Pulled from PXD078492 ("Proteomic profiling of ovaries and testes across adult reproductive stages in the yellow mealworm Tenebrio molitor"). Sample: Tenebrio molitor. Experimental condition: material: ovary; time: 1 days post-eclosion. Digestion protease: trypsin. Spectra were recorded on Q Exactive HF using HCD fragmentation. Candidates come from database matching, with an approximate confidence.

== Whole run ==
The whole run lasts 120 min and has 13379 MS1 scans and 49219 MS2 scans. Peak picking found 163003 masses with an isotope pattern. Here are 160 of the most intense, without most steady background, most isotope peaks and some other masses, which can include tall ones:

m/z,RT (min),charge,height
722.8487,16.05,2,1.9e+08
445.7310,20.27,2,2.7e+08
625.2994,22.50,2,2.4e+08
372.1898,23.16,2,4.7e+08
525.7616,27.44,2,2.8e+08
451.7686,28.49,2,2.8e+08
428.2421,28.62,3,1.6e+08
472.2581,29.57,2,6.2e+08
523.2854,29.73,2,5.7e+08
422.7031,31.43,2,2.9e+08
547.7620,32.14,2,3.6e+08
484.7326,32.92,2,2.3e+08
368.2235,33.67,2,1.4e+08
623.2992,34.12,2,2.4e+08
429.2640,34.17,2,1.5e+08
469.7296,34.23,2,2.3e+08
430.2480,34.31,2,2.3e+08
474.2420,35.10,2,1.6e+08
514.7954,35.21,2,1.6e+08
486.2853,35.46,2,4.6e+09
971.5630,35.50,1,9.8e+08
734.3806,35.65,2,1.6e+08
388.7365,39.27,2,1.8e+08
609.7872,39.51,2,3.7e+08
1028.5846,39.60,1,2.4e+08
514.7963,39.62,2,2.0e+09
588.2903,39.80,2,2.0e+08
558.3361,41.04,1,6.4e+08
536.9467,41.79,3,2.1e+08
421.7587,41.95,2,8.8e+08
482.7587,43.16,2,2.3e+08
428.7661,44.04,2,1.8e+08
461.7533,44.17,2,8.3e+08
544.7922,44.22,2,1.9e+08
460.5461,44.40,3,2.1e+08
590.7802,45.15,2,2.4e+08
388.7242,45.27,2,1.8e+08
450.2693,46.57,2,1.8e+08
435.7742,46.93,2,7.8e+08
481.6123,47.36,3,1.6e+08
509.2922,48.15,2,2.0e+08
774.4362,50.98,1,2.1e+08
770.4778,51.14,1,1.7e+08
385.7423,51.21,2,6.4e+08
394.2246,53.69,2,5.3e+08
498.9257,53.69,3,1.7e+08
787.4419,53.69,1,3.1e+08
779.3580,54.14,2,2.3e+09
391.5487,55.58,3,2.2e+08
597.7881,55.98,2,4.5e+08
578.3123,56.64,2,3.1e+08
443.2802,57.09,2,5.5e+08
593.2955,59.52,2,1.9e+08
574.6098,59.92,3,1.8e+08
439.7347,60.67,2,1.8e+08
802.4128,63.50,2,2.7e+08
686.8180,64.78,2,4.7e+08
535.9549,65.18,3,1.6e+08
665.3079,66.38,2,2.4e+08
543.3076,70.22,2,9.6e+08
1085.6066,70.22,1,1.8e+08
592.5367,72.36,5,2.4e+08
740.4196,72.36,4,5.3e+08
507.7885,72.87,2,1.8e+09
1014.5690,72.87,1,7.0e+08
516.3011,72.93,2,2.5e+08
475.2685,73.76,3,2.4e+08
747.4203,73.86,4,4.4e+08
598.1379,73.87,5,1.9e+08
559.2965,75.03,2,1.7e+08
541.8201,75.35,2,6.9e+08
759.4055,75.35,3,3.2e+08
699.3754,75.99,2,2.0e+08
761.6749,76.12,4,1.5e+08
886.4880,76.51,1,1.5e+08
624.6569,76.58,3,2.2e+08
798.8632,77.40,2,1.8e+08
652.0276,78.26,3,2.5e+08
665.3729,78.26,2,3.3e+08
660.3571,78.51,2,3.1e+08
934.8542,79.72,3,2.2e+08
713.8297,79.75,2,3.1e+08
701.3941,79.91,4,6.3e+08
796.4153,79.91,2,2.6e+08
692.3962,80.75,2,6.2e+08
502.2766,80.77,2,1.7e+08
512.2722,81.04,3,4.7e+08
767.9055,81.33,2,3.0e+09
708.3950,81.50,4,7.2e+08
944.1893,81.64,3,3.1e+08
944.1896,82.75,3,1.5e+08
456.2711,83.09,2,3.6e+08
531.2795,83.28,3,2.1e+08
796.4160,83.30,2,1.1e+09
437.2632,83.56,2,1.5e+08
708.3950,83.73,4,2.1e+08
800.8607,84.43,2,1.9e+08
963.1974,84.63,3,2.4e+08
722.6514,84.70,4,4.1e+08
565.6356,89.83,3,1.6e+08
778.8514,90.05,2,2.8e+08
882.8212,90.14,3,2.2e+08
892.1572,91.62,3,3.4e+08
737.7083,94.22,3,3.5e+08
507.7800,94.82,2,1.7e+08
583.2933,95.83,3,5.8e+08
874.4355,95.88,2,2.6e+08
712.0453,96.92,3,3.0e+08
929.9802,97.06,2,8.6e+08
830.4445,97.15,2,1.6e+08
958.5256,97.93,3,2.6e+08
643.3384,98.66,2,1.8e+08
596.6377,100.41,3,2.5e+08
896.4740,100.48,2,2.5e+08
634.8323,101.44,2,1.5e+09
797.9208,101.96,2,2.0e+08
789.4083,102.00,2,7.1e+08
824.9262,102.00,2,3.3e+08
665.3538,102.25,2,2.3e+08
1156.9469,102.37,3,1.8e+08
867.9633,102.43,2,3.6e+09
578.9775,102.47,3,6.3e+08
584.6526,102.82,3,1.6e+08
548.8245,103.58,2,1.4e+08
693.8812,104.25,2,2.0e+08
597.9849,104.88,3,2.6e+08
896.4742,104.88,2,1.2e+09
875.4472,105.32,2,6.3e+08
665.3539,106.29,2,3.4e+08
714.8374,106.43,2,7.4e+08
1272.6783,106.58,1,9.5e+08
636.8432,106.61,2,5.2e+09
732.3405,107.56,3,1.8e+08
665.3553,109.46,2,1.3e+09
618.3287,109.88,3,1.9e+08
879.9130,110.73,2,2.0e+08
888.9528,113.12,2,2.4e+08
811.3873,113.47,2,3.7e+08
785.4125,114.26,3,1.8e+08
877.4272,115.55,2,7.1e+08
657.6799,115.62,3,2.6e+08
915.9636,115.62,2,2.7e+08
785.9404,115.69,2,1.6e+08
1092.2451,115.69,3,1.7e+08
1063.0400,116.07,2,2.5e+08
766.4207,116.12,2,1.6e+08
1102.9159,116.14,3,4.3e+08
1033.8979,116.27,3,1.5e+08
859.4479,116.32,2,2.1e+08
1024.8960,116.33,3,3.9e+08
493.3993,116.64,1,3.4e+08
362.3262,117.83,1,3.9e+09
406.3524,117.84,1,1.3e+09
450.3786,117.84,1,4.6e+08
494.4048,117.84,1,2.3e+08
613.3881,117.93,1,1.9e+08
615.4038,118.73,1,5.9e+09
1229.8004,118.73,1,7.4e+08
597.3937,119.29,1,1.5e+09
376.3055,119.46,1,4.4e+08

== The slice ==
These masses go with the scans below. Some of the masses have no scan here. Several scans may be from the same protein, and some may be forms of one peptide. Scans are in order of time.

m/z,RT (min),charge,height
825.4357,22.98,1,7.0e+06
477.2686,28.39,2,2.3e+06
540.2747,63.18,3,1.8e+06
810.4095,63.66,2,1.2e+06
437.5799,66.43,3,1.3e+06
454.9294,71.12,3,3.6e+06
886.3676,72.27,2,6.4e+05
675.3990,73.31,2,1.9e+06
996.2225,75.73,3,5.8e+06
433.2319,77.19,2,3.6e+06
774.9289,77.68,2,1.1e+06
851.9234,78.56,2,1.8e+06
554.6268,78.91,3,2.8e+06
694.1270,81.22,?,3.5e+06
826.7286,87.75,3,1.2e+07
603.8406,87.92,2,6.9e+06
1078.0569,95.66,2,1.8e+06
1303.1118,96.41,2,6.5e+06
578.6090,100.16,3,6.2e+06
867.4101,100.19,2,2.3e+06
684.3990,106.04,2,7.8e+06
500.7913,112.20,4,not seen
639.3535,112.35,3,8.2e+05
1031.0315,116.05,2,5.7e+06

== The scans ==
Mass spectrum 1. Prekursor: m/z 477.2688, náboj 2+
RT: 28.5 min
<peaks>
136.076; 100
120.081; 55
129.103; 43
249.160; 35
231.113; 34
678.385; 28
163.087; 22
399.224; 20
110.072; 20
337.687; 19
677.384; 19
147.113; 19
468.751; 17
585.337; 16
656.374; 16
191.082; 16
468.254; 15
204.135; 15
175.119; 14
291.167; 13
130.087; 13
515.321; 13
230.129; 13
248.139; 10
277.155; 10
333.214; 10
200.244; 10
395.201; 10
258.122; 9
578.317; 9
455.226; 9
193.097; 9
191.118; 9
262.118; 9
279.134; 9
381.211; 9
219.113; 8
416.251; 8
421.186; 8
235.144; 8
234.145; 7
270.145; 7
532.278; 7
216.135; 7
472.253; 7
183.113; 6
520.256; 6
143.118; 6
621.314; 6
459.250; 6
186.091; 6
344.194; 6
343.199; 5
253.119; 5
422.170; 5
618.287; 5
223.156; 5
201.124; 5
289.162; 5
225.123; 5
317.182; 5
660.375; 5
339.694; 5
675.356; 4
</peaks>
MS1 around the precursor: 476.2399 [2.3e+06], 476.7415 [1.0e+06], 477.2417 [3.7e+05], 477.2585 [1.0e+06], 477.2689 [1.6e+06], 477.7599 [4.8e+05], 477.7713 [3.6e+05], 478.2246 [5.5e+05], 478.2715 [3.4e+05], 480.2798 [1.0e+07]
Best candidate: KSVSLYEK, fairly confident, 90%
Protein: Tyr recombinase domain-containing protein (GEV33_015324, A0A8J6H4A4)
Explained peaks: 129.103 y1-H2O, 130.087 y1-NH3, 136.076 Imm-Y, 147.113 y1, 216.135 b2, 249.160 b5-H2O++, 339.694 b6++, 468.751 parent-NH3++, 515.321 b5, 660.375 b6-H2O, 678.385 b6

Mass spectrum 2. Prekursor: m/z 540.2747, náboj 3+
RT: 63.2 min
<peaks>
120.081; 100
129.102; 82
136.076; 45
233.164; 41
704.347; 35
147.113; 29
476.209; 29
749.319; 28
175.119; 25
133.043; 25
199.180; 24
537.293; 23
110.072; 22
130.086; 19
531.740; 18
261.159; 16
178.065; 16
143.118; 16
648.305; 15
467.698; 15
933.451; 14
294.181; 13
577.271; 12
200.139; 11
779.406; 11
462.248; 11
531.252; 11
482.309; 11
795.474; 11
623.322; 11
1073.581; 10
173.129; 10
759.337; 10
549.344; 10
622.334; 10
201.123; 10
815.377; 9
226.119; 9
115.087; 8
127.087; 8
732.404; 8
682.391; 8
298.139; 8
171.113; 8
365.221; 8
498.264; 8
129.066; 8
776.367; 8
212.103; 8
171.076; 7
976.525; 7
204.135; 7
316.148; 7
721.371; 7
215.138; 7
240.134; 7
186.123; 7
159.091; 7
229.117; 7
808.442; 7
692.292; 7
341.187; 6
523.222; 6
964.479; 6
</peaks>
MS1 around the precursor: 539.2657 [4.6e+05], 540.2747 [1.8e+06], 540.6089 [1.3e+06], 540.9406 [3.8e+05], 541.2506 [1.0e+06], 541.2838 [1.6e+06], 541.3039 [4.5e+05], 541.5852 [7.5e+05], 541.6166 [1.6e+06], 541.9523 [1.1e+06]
Best candidate: C[Carbamidomethyl]QEKPPAC[Carbamidomethyl]VALAFK, confident, 99%
Protein: 5-formyltetrahydrofolate cyclo-ligase (GEV33_011089, A0A8J6L8F7)
Explained peaks: 120.081 Imm-F, 129.102 y1-H2O, 130.086 y1-NH3, 133.043 a1, 147.113 y1, 294.181 y2, 365.221 y3, 537.293 y10++, 549.344 y5, 721.371 y13-NH3++, 808.442 y7, 976.525 y9, 1073.581 y10

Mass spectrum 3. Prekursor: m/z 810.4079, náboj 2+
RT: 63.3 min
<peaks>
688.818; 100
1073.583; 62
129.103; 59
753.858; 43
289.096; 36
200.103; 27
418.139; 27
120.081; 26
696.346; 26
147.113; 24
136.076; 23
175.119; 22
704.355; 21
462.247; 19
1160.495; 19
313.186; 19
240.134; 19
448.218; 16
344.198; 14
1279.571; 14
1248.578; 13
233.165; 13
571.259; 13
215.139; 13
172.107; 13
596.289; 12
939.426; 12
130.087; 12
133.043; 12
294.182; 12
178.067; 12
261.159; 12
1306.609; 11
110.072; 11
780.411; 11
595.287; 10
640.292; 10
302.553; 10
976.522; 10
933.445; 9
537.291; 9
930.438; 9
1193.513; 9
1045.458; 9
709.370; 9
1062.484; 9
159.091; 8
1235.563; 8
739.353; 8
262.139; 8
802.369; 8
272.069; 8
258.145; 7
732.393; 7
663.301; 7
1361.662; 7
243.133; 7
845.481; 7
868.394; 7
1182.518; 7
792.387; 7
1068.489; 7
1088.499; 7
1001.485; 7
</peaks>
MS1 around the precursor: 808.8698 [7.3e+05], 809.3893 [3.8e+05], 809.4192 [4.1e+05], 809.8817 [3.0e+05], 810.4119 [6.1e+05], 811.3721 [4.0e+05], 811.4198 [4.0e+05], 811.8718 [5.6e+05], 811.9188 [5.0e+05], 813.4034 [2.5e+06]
Best candidate: C[Carbamidomethyl]QEKPPAC[Carbamidomethyl]VALAFK via the M+1 peak, confident, 99%
Protein: 5-formyltetrahydrofolate cyclo-ligase (GEV33_011089, A0A8J6L8F7)
Explained peaks: 120.081 Imm-F, 129.103 y1-H2O, 130.087 y1-NH3, 133.043 a1, 147.113 y1, 272.069 b2-NH3, 289.096 b2, 294.182 y2, 418.139 b3, 537.291 y10++, 571.259 b10++, 596.289 PPAC[Carbamidomethyl]VA internal, 976.522 y9, 1073.583 y10

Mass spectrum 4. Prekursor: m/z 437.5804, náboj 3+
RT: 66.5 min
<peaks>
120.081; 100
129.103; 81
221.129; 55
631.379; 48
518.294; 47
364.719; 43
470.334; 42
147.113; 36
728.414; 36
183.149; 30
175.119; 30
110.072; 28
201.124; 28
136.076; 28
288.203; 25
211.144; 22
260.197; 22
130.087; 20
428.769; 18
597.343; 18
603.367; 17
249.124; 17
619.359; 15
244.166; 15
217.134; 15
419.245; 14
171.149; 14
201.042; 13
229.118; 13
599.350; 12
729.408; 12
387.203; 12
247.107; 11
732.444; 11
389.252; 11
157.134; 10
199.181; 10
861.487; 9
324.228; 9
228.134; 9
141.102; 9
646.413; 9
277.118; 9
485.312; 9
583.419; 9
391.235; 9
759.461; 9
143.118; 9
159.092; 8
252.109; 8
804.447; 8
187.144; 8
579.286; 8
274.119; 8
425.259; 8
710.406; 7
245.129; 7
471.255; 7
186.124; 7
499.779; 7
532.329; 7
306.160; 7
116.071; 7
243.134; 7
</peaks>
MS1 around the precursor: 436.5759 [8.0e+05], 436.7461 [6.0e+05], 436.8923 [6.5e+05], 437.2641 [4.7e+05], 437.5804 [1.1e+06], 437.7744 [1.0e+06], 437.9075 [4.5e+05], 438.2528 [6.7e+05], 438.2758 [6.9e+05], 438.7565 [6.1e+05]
Best candidate: VVNHEISLLMR, fairly confident, 90%
Protein: Dystroglycan 1 (GEV33_000869, A0A8J6HXA7)
Explained peaks: 110.072 Imm-H, 171.149 a2, 175.119 y1, 306.160 y2, 419.245 y3, 499.779 y8++, 532.329 y4, 579.286 b5, 619.359 y5, 732.444 y6, 861.487 y7

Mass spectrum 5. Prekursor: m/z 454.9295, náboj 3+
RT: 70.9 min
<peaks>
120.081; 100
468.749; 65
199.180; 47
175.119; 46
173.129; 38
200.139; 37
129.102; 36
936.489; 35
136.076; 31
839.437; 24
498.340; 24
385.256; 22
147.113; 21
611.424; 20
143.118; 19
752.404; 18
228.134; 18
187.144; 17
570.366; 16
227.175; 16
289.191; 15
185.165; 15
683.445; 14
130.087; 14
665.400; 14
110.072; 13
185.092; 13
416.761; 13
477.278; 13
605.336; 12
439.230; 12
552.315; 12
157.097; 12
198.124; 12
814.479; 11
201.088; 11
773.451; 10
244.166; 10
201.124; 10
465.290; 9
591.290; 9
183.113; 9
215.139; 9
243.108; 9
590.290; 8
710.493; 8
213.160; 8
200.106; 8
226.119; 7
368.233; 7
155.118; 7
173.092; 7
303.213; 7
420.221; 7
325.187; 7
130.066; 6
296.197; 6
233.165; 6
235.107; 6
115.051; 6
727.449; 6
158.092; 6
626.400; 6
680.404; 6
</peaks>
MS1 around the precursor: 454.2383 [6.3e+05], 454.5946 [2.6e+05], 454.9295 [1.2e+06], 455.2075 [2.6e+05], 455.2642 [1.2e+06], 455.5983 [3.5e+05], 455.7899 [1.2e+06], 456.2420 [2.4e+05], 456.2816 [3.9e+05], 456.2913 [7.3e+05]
Best candidate: LLSLPSFQSSKR, confident, 99%
Protein: 5-formyltetrahydrofolate cyclo-ligase (GEV33_011089, A0A8J6L8F7)
Explained peaks: 120.081 Imm-F, 158.092 y1-NH3, 175.119 y1, 199.180 a2, 227.175 b2, 296.197 b3-H2O, 303.213 y2, 420.221 y7++, 468.749 y8++, 477.278 y4, 605.336 y5, 752.404 y6, 839.437 y7, 936.489 y8
Likely interfering peptide: EAVILPIR, 2+, precursor 455.79. Ions: 201.088 b2, 385.256 y3, 498.340 y4, 611.424 y5, 710.493 y6

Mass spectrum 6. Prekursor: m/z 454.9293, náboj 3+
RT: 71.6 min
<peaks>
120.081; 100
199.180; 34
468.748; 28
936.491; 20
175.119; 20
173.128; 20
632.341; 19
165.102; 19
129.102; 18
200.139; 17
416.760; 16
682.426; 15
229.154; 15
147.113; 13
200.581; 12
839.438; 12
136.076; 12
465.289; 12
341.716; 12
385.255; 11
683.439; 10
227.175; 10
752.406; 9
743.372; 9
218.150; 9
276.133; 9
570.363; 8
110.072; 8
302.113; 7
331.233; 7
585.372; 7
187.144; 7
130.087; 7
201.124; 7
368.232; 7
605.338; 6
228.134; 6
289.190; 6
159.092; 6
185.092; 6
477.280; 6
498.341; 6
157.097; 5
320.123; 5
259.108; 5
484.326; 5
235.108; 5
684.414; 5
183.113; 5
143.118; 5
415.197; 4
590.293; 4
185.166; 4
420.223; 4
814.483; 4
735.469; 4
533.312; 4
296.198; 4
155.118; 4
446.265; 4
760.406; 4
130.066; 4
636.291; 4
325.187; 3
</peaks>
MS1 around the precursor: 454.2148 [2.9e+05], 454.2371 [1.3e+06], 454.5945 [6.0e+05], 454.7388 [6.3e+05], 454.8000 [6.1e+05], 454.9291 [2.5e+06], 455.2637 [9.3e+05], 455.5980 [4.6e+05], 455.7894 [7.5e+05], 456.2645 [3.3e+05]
The same precursor as scan 5. Shared peaks include scan 5's y1, y4, y5, y6, y7, y7++, y8 and y8++.
Best candidate: LLSLPSFQSSKR, confident, 99%
Protein: 5-formyltetrahydrofolate cyclo-ligase (GEV33_011089, A0A8J6L8F7)
Explained peaks: 120.081 Imm-F, 175.119 y1, 199.180 a2, 227.175 b2, 296.198 b3-H2O, 420.223 y7++, 468.748 y8++, 477.280 y4, 605.338 y5, 752.406 y6, 839.438 y7, 936.491 y8

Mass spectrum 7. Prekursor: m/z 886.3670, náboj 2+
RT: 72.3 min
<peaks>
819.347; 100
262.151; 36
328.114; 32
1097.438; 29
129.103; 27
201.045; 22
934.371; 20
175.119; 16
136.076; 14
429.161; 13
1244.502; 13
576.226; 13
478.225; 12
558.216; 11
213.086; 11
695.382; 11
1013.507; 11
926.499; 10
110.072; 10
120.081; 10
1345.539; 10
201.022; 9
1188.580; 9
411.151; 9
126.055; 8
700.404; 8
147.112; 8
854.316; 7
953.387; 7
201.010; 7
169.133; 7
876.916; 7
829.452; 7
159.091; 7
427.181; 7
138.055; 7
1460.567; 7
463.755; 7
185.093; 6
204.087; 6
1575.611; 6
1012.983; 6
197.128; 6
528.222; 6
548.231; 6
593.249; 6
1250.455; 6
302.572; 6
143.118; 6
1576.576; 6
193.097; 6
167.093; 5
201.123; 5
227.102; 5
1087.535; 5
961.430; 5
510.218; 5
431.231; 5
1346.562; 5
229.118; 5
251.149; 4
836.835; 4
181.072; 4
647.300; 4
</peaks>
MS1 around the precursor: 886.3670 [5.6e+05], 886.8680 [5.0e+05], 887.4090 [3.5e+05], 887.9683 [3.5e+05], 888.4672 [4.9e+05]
Best candidate: VPDDTFYDPEDTDSR, confident, 99%
Protein: Dystroglycan 1 (GEV33_000869, A0A8J6HXA7)
Explained peaks: 120.081 Imm-F, 136.076 Imm-Y, 169.133 a2, 175.119 y1, 185.093 PD-CO internal, 197.128 b2, 213.086 PD internal, 227.102 PE internal, 262.151 y2, 328.114 PDD internal, 427.181 b4, 429.161 PDDT internal, 478.225 y4, 510.218 b5-H2O, 528.222 b5, 576.226 y5-NH3, 593.249 y5, 819.347 y7, 836.835 y14++, 934.371 y8, 953.387 b8, 1097.438 y9, 1244.502 y10, 1345.539 y11, 1460.567 y12, 1575.611 y13

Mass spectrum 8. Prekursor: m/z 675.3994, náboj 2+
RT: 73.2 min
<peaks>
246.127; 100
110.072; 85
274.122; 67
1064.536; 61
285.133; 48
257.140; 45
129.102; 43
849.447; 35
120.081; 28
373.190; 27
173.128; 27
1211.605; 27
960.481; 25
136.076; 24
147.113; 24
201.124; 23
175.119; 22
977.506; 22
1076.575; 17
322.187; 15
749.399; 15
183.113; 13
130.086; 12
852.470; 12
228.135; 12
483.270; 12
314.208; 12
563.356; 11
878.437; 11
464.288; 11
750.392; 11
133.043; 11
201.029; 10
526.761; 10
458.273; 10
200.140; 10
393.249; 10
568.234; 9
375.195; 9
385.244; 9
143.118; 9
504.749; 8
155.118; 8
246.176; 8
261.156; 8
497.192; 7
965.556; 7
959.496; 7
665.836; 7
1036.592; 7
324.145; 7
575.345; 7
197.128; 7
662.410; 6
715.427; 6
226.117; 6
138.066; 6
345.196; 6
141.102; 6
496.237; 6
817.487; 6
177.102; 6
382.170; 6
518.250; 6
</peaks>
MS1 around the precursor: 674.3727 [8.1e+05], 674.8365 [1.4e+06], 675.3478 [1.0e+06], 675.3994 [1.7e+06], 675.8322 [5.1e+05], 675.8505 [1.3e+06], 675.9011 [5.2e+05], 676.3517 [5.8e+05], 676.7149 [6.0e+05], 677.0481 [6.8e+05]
Best candidate: SIIALHNLINNK, confident, 99%
Protein: 26S proteasome non-ATPase regulatory subunit 7 (GEV33_005927, A0A8J6HDL4)
Explained peaks: 110.072 Imm-H, 129.102 y1-H2O, 130.086 y1-NH3, 147.113 y1, 173.128 a2, 183.113 b2-H2O, 201.124 b2, 261.156 y2, 314.208 b3, 322.187 ALH internal, 375.195 y3, 385.244 b4, 575.345 y10++, 852.470 y7, 965.556 y8, 1036.592 y9
Likely interfering peptide: C[Carbamidomethyl]LVQGGGDVAFVK, 2+, precursor 675.35. Ions: 274.122 b2, 373.190 b3, 393.249 y3, 464.288 y4, 563.356 y5, 849.447 y9, 977.506 y10, 1076.575 y11

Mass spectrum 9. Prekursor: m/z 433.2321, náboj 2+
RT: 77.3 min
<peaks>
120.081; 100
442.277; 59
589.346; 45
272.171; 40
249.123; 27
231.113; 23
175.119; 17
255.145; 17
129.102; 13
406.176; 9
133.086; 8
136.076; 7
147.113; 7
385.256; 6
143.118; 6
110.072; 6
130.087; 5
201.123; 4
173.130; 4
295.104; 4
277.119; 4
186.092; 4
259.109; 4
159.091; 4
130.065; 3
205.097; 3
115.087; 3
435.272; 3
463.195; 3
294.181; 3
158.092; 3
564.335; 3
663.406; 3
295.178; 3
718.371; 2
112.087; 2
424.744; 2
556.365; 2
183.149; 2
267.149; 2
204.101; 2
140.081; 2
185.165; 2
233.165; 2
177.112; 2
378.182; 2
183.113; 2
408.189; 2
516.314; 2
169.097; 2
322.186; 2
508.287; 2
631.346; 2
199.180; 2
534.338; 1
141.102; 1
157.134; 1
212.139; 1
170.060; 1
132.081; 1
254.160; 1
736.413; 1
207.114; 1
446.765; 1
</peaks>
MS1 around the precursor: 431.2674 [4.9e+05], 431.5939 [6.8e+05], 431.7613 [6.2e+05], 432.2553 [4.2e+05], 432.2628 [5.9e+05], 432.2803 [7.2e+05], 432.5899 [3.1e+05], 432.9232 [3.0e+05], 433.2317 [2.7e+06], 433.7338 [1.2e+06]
Best candidate: EFFGIPR, confident, 99%
Protein: Dystroglycan 1 (GEV33_000869, A0A8J6HXA7)
Explained peaks: 112.087 Imm-R-NH3, 120.081 Imm-F, 158.092 y1-NH3, 175.119 y1, 205.097 FG internal, 249.123 a2, 254.160 y2-H2O, 255.145 y2-NH3, 259.109 b2-H2O, 272.171 y2, 277.119 b2, 295.178 y5++, 385.256 y3, 406.176 b3-H2O, 442.277 y4, 463.195 b4-H2O, 589.346 y5, 736.413 y6

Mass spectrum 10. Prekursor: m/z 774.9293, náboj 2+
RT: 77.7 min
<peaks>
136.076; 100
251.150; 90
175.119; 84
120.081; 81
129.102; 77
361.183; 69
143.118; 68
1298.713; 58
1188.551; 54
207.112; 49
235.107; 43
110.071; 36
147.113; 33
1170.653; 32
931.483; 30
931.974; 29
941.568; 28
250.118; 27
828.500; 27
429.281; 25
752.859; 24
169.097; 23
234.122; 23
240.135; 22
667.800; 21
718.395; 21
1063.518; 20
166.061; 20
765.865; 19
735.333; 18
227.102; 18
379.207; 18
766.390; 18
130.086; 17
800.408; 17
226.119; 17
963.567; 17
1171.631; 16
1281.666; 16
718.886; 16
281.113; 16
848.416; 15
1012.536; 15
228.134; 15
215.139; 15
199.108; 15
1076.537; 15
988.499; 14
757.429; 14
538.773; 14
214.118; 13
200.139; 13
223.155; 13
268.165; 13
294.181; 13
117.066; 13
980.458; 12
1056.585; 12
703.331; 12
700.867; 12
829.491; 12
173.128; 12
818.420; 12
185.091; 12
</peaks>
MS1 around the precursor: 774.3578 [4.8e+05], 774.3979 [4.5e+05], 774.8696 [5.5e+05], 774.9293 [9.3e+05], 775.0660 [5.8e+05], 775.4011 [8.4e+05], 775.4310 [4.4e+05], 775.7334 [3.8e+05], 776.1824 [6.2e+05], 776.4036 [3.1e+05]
Best candidate: LHQNDIAINELIR, confident, 99%
Protein: 26S proteasome non-ATPase regulatory subunit 7 (GEV33_005927, A0A8J6HDL4)
Explained peaks: 110.071 Imm-H, 175.119 y1, 223.155 a2, 251.150 b2, 361.183 b6++, 379.207 b3, 718.395 y12++, 828.500 y7, 941.568 y8, 1056.585 y9, 1170.653 y10, 1281.666 y11-NH3, 1298.713 y11

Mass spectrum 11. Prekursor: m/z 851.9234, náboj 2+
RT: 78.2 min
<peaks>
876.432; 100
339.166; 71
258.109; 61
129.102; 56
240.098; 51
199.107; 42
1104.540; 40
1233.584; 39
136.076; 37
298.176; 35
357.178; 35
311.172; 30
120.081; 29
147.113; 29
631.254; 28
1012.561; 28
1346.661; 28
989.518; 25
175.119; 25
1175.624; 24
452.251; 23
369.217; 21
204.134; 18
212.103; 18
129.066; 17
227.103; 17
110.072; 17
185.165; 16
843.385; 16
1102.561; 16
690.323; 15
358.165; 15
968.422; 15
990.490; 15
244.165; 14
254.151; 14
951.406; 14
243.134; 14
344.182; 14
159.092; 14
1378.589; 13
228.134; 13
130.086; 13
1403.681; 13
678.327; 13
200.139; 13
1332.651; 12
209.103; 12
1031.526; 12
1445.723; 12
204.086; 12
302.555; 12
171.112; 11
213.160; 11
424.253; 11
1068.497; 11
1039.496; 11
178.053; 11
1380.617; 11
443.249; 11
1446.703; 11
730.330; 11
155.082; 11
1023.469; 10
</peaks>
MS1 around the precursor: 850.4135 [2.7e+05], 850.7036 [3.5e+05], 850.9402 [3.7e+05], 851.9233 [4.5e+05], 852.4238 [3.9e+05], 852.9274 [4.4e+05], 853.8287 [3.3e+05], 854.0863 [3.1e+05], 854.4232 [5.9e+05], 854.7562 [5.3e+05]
Best candidate: EQVLEDLPTSETDVK, confident, 99%
Protein: 5-formyltetrahydrofolate cyclo-ligase (GEV33_011089, A0A8J6L8F7)
Explained peaks: 129.102 y1-H2O, 130.086 y1-NH3, 147.113 y1, 240.098 b2-H2O, 258.109 b2, 339.166 b3-H2O, 344.182 y3-NH3, 357.178 b3, 452.251 b4-H2O, 631.254 PTSETD internal, 678.327 y6, 876.432 y8, 989.518 y9, 1104.540 y10, 1233.584 y11, 1346.661 y12, 1445.723 y13

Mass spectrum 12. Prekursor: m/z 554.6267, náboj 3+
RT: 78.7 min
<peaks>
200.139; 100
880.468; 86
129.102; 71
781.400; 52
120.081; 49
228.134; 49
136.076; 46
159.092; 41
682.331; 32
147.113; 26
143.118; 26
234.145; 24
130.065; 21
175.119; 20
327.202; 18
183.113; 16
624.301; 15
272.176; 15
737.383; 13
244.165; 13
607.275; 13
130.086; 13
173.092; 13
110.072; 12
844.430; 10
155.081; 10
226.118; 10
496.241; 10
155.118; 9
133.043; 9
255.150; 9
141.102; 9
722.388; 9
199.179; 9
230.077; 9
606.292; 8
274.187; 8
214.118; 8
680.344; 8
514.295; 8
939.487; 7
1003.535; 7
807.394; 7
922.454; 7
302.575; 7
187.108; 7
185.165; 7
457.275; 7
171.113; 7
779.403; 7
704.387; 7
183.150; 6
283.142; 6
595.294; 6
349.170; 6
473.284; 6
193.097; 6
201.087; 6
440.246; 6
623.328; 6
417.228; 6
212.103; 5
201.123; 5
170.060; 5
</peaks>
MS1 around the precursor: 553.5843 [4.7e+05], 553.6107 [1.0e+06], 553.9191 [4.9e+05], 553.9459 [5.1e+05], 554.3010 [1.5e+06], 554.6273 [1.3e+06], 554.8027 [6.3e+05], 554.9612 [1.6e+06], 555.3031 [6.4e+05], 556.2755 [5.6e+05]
Best candidate: QAIKPSNWLQFDSK, fairly confident, 90%
Protein: Dystroglycan 1 (GEV33_000869, A0A8J6HXA7)
Explained peaks: 120.081 Imm-F, 129.102 y1-H2O, 130.086 y1-NH3, 147.113 y1, 159.092 Imm-W, 234.145 y2, 349.170 y3, 496.241 y4, 606.292 y5-H2O, 607.275 y5-NH3, 624.301 y5, 722.388 b7-NH3, 737.383 y6

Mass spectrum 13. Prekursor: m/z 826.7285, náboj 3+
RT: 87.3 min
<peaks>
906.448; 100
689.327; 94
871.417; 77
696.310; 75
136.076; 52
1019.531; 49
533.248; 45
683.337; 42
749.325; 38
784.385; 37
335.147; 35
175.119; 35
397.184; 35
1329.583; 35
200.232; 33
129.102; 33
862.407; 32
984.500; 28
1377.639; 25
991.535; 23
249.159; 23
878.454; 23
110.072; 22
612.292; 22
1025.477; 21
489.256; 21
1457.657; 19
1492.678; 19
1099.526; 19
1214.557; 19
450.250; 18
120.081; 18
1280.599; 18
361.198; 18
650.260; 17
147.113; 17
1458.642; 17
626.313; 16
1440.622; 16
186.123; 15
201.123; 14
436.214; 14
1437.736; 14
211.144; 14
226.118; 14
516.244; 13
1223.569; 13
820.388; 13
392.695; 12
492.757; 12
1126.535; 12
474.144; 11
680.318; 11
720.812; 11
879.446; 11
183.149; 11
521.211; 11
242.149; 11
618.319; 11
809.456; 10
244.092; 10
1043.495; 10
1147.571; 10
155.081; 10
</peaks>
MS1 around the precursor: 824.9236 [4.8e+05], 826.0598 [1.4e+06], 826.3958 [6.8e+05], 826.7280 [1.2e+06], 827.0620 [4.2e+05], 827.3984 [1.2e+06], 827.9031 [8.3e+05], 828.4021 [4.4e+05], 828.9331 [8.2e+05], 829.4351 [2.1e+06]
Best candidate: no reliable match

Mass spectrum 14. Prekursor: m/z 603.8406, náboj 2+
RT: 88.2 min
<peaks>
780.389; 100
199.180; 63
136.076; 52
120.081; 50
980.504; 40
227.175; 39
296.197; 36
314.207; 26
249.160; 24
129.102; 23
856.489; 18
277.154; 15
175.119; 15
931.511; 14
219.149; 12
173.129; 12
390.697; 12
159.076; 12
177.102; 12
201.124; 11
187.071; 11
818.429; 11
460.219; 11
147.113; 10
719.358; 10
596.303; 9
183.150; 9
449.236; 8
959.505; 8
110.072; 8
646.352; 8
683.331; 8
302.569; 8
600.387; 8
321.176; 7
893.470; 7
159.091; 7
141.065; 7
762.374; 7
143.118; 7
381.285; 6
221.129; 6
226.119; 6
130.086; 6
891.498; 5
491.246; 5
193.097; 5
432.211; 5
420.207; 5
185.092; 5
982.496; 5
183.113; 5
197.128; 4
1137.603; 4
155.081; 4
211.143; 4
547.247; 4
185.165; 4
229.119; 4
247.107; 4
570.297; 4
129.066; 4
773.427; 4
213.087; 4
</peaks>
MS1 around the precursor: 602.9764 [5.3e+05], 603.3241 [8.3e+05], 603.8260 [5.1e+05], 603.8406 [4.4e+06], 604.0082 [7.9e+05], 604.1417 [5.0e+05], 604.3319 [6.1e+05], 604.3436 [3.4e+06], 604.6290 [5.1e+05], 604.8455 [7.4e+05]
Relative to scan 6, the neutral mass is about 156.10 Da lighter. Shared peaks include scan 6's b2. Shifted by that mass: that scan's y4 to 321.176 (y3 here), y5 to 449.236 (y4 here), y6 to 596.303 (y5 here), y7 to 683.331 (y6 here), y8 to 780.389 (y7 here).
Best candidate: LLSLPSFQSSK, confident, 99%
Protein: 5-formyltetrahydrofolate cyclo-ligase (GEV33_011089, A0A8J6L8F7)
Explained peaks: 120.081 Imm-F, 129.102 y1-H2O, 130.086 y1-NH3, 147.113 y1, 173.129 LS-CO internal, 183.113 LS-H2O internal, 183.150 LP-CO internal, 185.092 PS internal, 199.180 a2, 201.124 LS internal, 211.143 LP internal, 227.175 b2, 296.197 b3-H2O, 314.207 b3, 321.176 y3, 390.697 y7++, 432.211 y4-NH3, 449.236 y4, 460.219 PSFQ internal, 547.247 PSFQS internal, 596.303 y5, 683.331 y6, 762.374 y7-H2O, 780.389 y7, 893.470 y8, 980.504 y9

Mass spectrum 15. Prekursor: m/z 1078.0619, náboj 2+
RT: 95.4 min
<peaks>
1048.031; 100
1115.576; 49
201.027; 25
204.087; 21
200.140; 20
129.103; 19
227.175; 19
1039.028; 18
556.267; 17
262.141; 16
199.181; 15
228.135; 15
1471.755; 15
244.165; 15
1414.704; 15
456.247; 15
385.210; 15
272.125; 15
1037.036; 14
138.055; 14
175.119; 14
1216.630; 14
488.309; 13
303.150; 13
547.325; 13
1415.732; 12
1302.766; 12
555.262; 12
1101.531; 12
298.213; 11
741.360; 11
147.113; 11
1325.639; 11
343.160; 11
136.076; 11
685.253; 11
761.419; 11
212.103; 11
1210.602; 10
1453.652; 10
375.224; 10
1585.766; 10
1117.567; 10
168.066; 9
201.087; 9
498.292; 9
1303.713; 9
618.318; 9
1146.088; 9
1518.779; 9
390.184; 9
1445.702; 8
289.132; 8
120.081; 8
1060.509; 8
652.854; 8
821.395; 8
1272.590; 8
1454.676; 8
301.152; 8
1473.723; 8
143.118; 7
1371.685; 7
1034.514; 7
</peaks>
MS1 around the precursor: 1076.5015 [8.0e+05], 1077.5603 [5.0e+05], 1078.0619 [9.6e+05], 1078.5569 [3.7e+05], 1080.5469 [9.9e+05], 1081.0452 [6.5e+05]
Best candidate: unknown

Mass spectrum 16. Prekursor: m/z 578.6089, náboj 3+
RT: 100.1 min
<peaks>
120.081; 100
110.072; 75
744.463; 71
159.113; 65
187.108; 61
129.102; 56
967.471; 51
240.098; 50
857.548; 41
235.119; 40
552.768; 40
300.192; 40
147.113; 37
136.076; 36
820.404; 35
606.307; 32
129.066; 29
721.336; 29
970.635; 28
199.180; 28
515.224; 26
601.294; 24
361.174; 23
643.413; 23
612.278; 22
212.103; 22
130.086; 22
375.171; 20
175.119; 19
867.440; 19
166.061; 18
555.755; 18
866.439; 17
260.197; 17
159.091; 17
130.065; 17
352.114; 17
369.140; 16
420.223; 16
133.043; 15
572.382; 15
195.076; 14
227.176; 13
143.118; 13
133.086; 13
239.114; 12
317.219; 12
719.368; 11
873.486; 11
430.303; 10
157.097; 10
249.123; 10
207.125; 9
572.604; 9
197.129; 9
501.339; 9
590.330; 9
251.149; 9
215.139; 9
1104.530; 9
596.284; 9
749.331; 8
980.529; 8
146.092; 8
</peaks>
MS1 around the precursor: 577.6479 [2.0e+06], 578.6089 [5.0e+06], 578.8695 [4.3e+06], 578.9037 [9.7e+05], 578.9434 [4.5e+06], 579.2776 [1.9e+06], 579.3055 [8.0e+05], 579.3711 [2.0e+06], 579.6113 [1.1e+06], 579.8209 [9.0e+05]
Best candidate: QQEFPHFVDWC[Carbamidomethyl]LK, confident, 99%
Protein: Dystroglycan 1 (GEV33_000869, A0A8J6HXA7)
Explained peaks: 110.072 Imm-H, 120.081 Imm-F, 129.102 y1-H2O, 130.086 y1-NH3, 133.043 Imm-C(cam), 147.113 y1, 159.091 Imm-W, 207.125 PH-CO internal, 235.119 PH internal, 239.114 b2-H2O, 240.098 b2-NH3, 260.197 y2, 361.174 y5++, 369.140 b3-NH3, 375.171 b6-H2O++, 420.223 y3, 515.224 b4-H2O, 552.768 y8++, 555.755 b9-H2O++, 572.604 parent-H2O+++, 596.284 PHFVD internal, 601.294 y9++, 606.307 y4, 612.278 b5-H2O, 721.336 y5, 749.331 b6-H2O, 820.404 y6, 967.471 y7, 1104.530 y8

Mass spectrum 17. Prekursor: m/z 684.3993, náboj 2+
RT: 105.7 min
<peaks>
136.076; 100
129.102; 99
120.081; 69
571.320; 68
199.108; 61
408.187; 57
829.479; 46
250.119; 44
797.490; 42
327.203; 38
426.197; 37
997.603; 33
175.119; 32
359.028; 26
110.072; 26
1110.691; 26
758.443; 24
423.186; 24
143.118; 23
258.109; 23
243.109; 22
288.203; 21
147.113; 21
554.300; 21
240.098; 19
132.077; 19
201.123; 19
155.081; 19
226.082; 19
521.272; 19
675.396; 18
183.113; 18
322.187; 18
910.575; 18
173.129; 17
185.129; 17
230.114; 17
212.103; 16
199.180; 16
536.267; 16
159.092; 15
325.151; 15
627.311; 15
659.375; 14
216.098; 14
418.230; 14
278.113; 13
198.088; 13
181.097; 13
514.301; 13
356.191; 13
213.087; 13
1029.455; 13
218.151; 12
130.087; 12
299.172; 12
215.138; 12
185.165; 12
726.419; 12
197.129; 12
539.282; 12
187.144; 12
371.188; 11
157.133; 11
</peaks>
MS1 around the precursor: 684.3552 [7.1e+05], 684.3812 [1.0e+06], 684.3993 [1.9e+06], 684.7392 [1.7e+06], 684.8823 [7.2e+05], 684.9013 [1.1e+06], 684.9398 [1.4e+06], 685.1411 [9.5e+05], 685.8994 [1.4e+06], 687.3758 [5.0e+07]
Best candidate: QELSLLLGPELR, confident, 99%
Protein: Dystroglycan 1 (GEV33_000869, A0A8J6HXA7)
Explained peaks: 175.119 y1, 230.114 a2, 240.098 b2-H2O, 258.109 b2, 288.203 y2, 371.188 b3, 514.301 y4, 554.300 y5-NH3, 571.320 y5, 675.396 parent-H2O++, 910.575 y8, 997.603 y9, 1110.691 y10

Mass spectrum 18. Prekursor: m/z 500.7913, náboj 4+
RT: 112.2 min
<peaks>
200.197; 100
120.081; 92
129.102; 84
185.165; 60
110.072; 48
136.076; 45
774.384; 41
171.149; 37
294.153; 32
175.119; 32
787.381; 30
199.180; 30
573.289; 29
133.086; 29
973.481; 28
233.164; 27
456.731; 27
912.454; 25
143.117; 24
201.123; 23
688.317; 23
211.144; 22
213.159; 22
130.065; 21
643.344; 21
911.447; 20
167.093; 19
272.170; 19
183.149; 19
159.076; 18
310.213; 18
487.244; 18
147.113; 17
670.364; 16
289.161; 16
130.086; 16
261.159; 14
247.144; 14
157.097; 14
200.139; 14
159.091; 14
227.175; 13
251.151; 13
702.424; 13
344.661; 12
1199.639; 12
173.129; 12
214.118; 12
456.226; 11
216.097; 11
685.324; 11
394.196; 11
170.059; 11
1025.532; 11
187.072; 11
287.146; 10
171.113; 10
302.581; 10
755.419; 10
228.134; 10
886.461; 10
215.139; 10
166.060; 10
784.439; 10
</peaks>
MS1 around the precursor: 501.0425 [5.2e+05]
Best candidate: [Carbamidomethyl]-VVVHPLVLLSVVDHFNR, fairly confident, 85%
Protein: 26S proteasome non-ATPase regulatory subunit 7 (GEV33_005927, A0A8J6HDL4)
Explained peaks: 110.072 Imm-H, 120.081 Imm-F, 129.102 a1, 157.097 b1, 175.119 y1, 287.146 y4++, 289.161 y2, 310.213 PLV internal, 344.661 y5++, 394.196 y6++, 487.244 y8++, 573.289 y4, 688.317 y5, 702.424 b6, 787.381 y6, 886.461 y7, 973.481 y8, 1199.639 y10

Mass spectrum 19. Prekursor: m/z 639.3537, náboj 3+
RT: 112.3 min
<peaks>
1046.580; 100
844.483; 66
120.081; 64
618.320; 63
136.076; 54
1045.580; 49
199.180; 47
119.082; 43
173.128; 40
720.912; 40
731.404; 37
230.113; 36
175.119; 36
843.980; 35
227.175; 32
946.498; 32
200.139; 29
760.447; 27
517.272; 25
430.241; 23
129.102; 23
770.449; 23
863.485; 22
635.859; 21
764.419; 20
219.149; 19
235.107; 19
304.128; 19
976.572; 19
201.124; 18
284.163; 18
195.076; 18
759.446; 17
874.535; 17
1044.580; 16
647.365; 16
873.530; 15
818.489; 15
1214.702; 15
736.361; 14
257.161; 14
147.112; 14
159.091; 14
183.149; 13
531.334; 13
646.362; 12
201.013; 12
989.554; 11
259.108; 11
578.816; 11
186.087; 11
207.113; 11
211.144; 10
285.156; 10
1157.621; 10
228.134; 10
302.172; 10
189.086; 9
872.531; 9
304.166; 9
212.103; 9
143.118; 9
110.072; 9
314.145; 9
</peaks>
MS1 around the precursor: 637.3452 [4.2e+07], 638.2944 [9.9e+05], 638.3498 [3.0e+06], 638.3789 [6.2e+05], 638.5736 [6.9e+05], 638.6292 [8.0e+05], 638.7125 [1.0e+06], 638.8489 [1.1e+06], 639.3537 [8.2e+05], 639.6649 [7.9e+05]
Best candidate: QVAEKLTTVSQE[Carbamidomethyl]EKLR, doubtful, 15%; else QVAEKLTTVSQEE[Carbamidomethyl]KLR, doubtful, 15%
The peaks do not settle the modification site.
Protein: 5-formyltetrahydrofolate cyclo-ligase (GEV33_011089, A0A8J6L8F7), if the peptide is right
Explained peaks for the first candidate: 175.119 y1, 200.139 a2, 228.134 b2, 430.241 y6++, 731.404 y5, 770.449 b7, 946.498 y7, 1045.580 y8

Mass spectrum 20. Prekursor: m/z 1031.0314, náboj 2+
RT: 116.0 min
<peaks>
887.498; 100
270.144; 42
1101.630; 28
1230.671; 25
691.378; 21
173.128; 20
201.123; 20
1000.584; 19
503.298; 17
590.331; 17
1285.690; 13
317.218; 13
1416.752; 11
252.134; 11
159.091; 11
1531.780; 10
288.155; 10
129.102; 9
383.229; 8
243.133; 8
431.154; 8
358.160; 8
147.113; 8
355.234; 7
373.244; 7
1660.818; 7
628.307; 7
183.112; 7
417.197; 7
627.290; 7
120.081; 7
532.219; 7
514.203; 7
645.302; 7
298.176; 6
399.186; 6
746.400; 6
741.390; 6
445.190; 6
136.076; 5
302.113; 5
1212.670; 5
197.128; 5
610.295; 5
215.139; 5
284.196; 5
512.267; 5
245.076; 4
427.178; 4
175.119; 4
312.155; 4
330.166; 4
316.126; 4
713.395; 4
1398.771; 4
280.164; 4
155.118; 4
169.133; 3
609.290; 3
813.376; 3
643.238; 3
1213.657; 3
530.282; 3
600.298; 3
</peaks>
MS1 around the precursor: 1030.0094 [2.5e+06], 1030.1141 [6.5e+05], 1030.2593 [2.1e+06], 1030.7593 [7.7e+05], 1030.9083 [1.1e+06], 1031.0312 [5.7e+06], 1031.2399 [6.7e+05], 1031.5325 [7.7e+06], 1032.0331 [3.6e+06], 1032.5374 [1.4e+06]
Best candidate: LSSIEDWETLPVTSWGIK, confident, 99%
Protein: 5-formyltetrahydrofolate cyclo-ligase (GEV33_011089, A0A8J6L8F7)
Explained peaks: 129.102 y1-H2O, 147.113 y1, 159.091 Imm-W, 169.133 PV-CO internal, 173.128 a2, 183.112 b2-H2O, 197.128 PV internal, 201.123 b2, 215.139 TL internal, 243.133 IE internal, 245.076 ED internal, 270.144 b3-H2O, 280.164 PVT-H2O internal, 288.155 b3, 298.176 PVT internal, 302.113 DW internal, 312.155 SIE-H2O internal, 317.218 y3, 330.166 SIE internal, 358.160 IED internal, 383.229 b4-H2O, 417.197 SSIE internal, 431.154 EDW internal, 445.190 SIED internal, 503.298 y4, 512.267 b5-H2O, 530.282 b5, 590.331 y5, 628.307 PVTSWG internal, 691.378 y6, 813.376 b7-H2O, 887.498 y8, 1000.584 y9, 1101.630 y10, 1212.670 y11-H2O, 1230.671 y11, 1416.752 y12, 1531.780 y13, 1660.818 y14

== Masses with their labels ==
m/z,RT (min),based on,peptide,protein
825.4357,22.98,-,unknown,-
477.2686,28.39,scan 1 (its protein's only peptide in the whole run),KSVSLYEK,Tyr recombinase domain-containing protein (A0A8J6H4A4) (rests on one peptide)
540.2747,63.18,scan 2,C[Carbamidomethyl]QEKPPAC[Carbamidomethyl]VALAFK,5-formyltetrahydrofolate cyclo-ligase (A0A8J6L8F7)
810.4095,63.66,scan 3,C[Carbamidomethyl]QEKPPAC[Carbamidomethyl]VALAFK via the M+1 peak,5-formyltetrahydrofolate cyclo-ligase (A0A8J6L8F7)
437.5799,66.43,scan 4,VVNHEISLLMR,Dystroglycan 1 (A0A8J6HXA7)
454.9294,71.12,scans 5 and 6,LLSLPSFQSSKR,5-formyltetrahydrofolate cyclo-ligase (A0A8J6L8F7)
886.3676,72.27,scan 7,VPDDTFYDPEDTDSR,Dystroglycan 1 (A0A8J6HXA7)
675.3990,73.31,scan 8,SIIALHNLINNK,26S proteasome non-ATPase regulatory subunit 7 (A0A8J6HDL4)
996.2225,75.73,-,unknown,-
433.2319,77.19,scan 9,EFFGIPR,Dystroglycan 1 (A0A8J6HXA7)
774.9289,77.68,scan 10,LHQNDIAINELIR,26S proteasome non-ATPase regulatory subunit 7 (A0A8J6HDL4)
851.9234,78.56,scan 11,EQVLEDLPTSETDVK,5-formyltetrahydrofolate cyclo-ligase (A0A8J6L8F7)
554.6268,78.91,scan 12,QAIKPSNWLQFDSK,Dystroglycan 1 (A0A8J6HXA7)
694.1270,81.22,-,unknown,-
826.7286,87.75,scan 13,unknown,-
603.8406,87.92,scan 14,LLSLPSFQSSK,5-formyltetrahydrofolate cyclo-ligase (A0A8J6L8F7)
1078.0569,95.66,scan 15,unknown,-
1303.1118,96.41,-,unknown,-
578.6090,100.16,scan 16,QQEFPHFVDWC[Carbamidomethyl]LK,Dystroglycan 1 (A0A8J6HXA7)
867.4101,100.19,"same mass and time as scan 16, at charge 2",QQEFPHFVDWC[Carbamidomethyl]LK,Dystroglycan 1 (A0A8J6HXA7)
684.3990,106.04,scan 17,QELSLLLGPELR,Dystroglycan 1 (A0A8J6HXA7)
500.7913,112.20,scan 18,[Carbamidomethyl]-VVVHPLVLLSVVDHFNR,26S proteasome non-ATPase regulatory subunit 7 (A0A8J6HDL4)
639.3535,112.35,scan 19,QVAEKLTTVSQE[Carbamidomethyl]EKLR (only a guess),"5-formyltetrahydrofolate cyclo-ligase (A0A8J6L8F7), if the peptide is right"
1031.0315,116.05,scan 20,LSSIEDWETLPVTSWGIK,5-formyltetrahydrofolate cyclo-ligase (A0A8J6L8F7)

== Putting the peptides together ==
- Scans 2, 3, 5, 6, 11, 14 and 20: 5 peptides of 5-formyltetrahydrofolate cyclo-ligase (GEV33_011089, A0A8J6L8F7). These scans cover residues 38-49, 91-108 and 159-187 of its 195 residues. Scan 19 may belong here too.
- Scans 4, 7, 9, 12, 16 and 17: 6 peptides of Dystroglycan 1 (GEV33_000869, A0A8J6HXA7). These scans cover residues 14-24, 28-40, 104-115, 163-177, 189-202 and 205-211 of its 429 residues.
- Scans 8, 10 and 18: 3 peptides of 26S proteasome non-ATPase regulatory subunit 7 (GEV33_005927, A0A8J6HDL4). These scans cover residues 11-27, 104-116 and 271-282 of its 320 residues.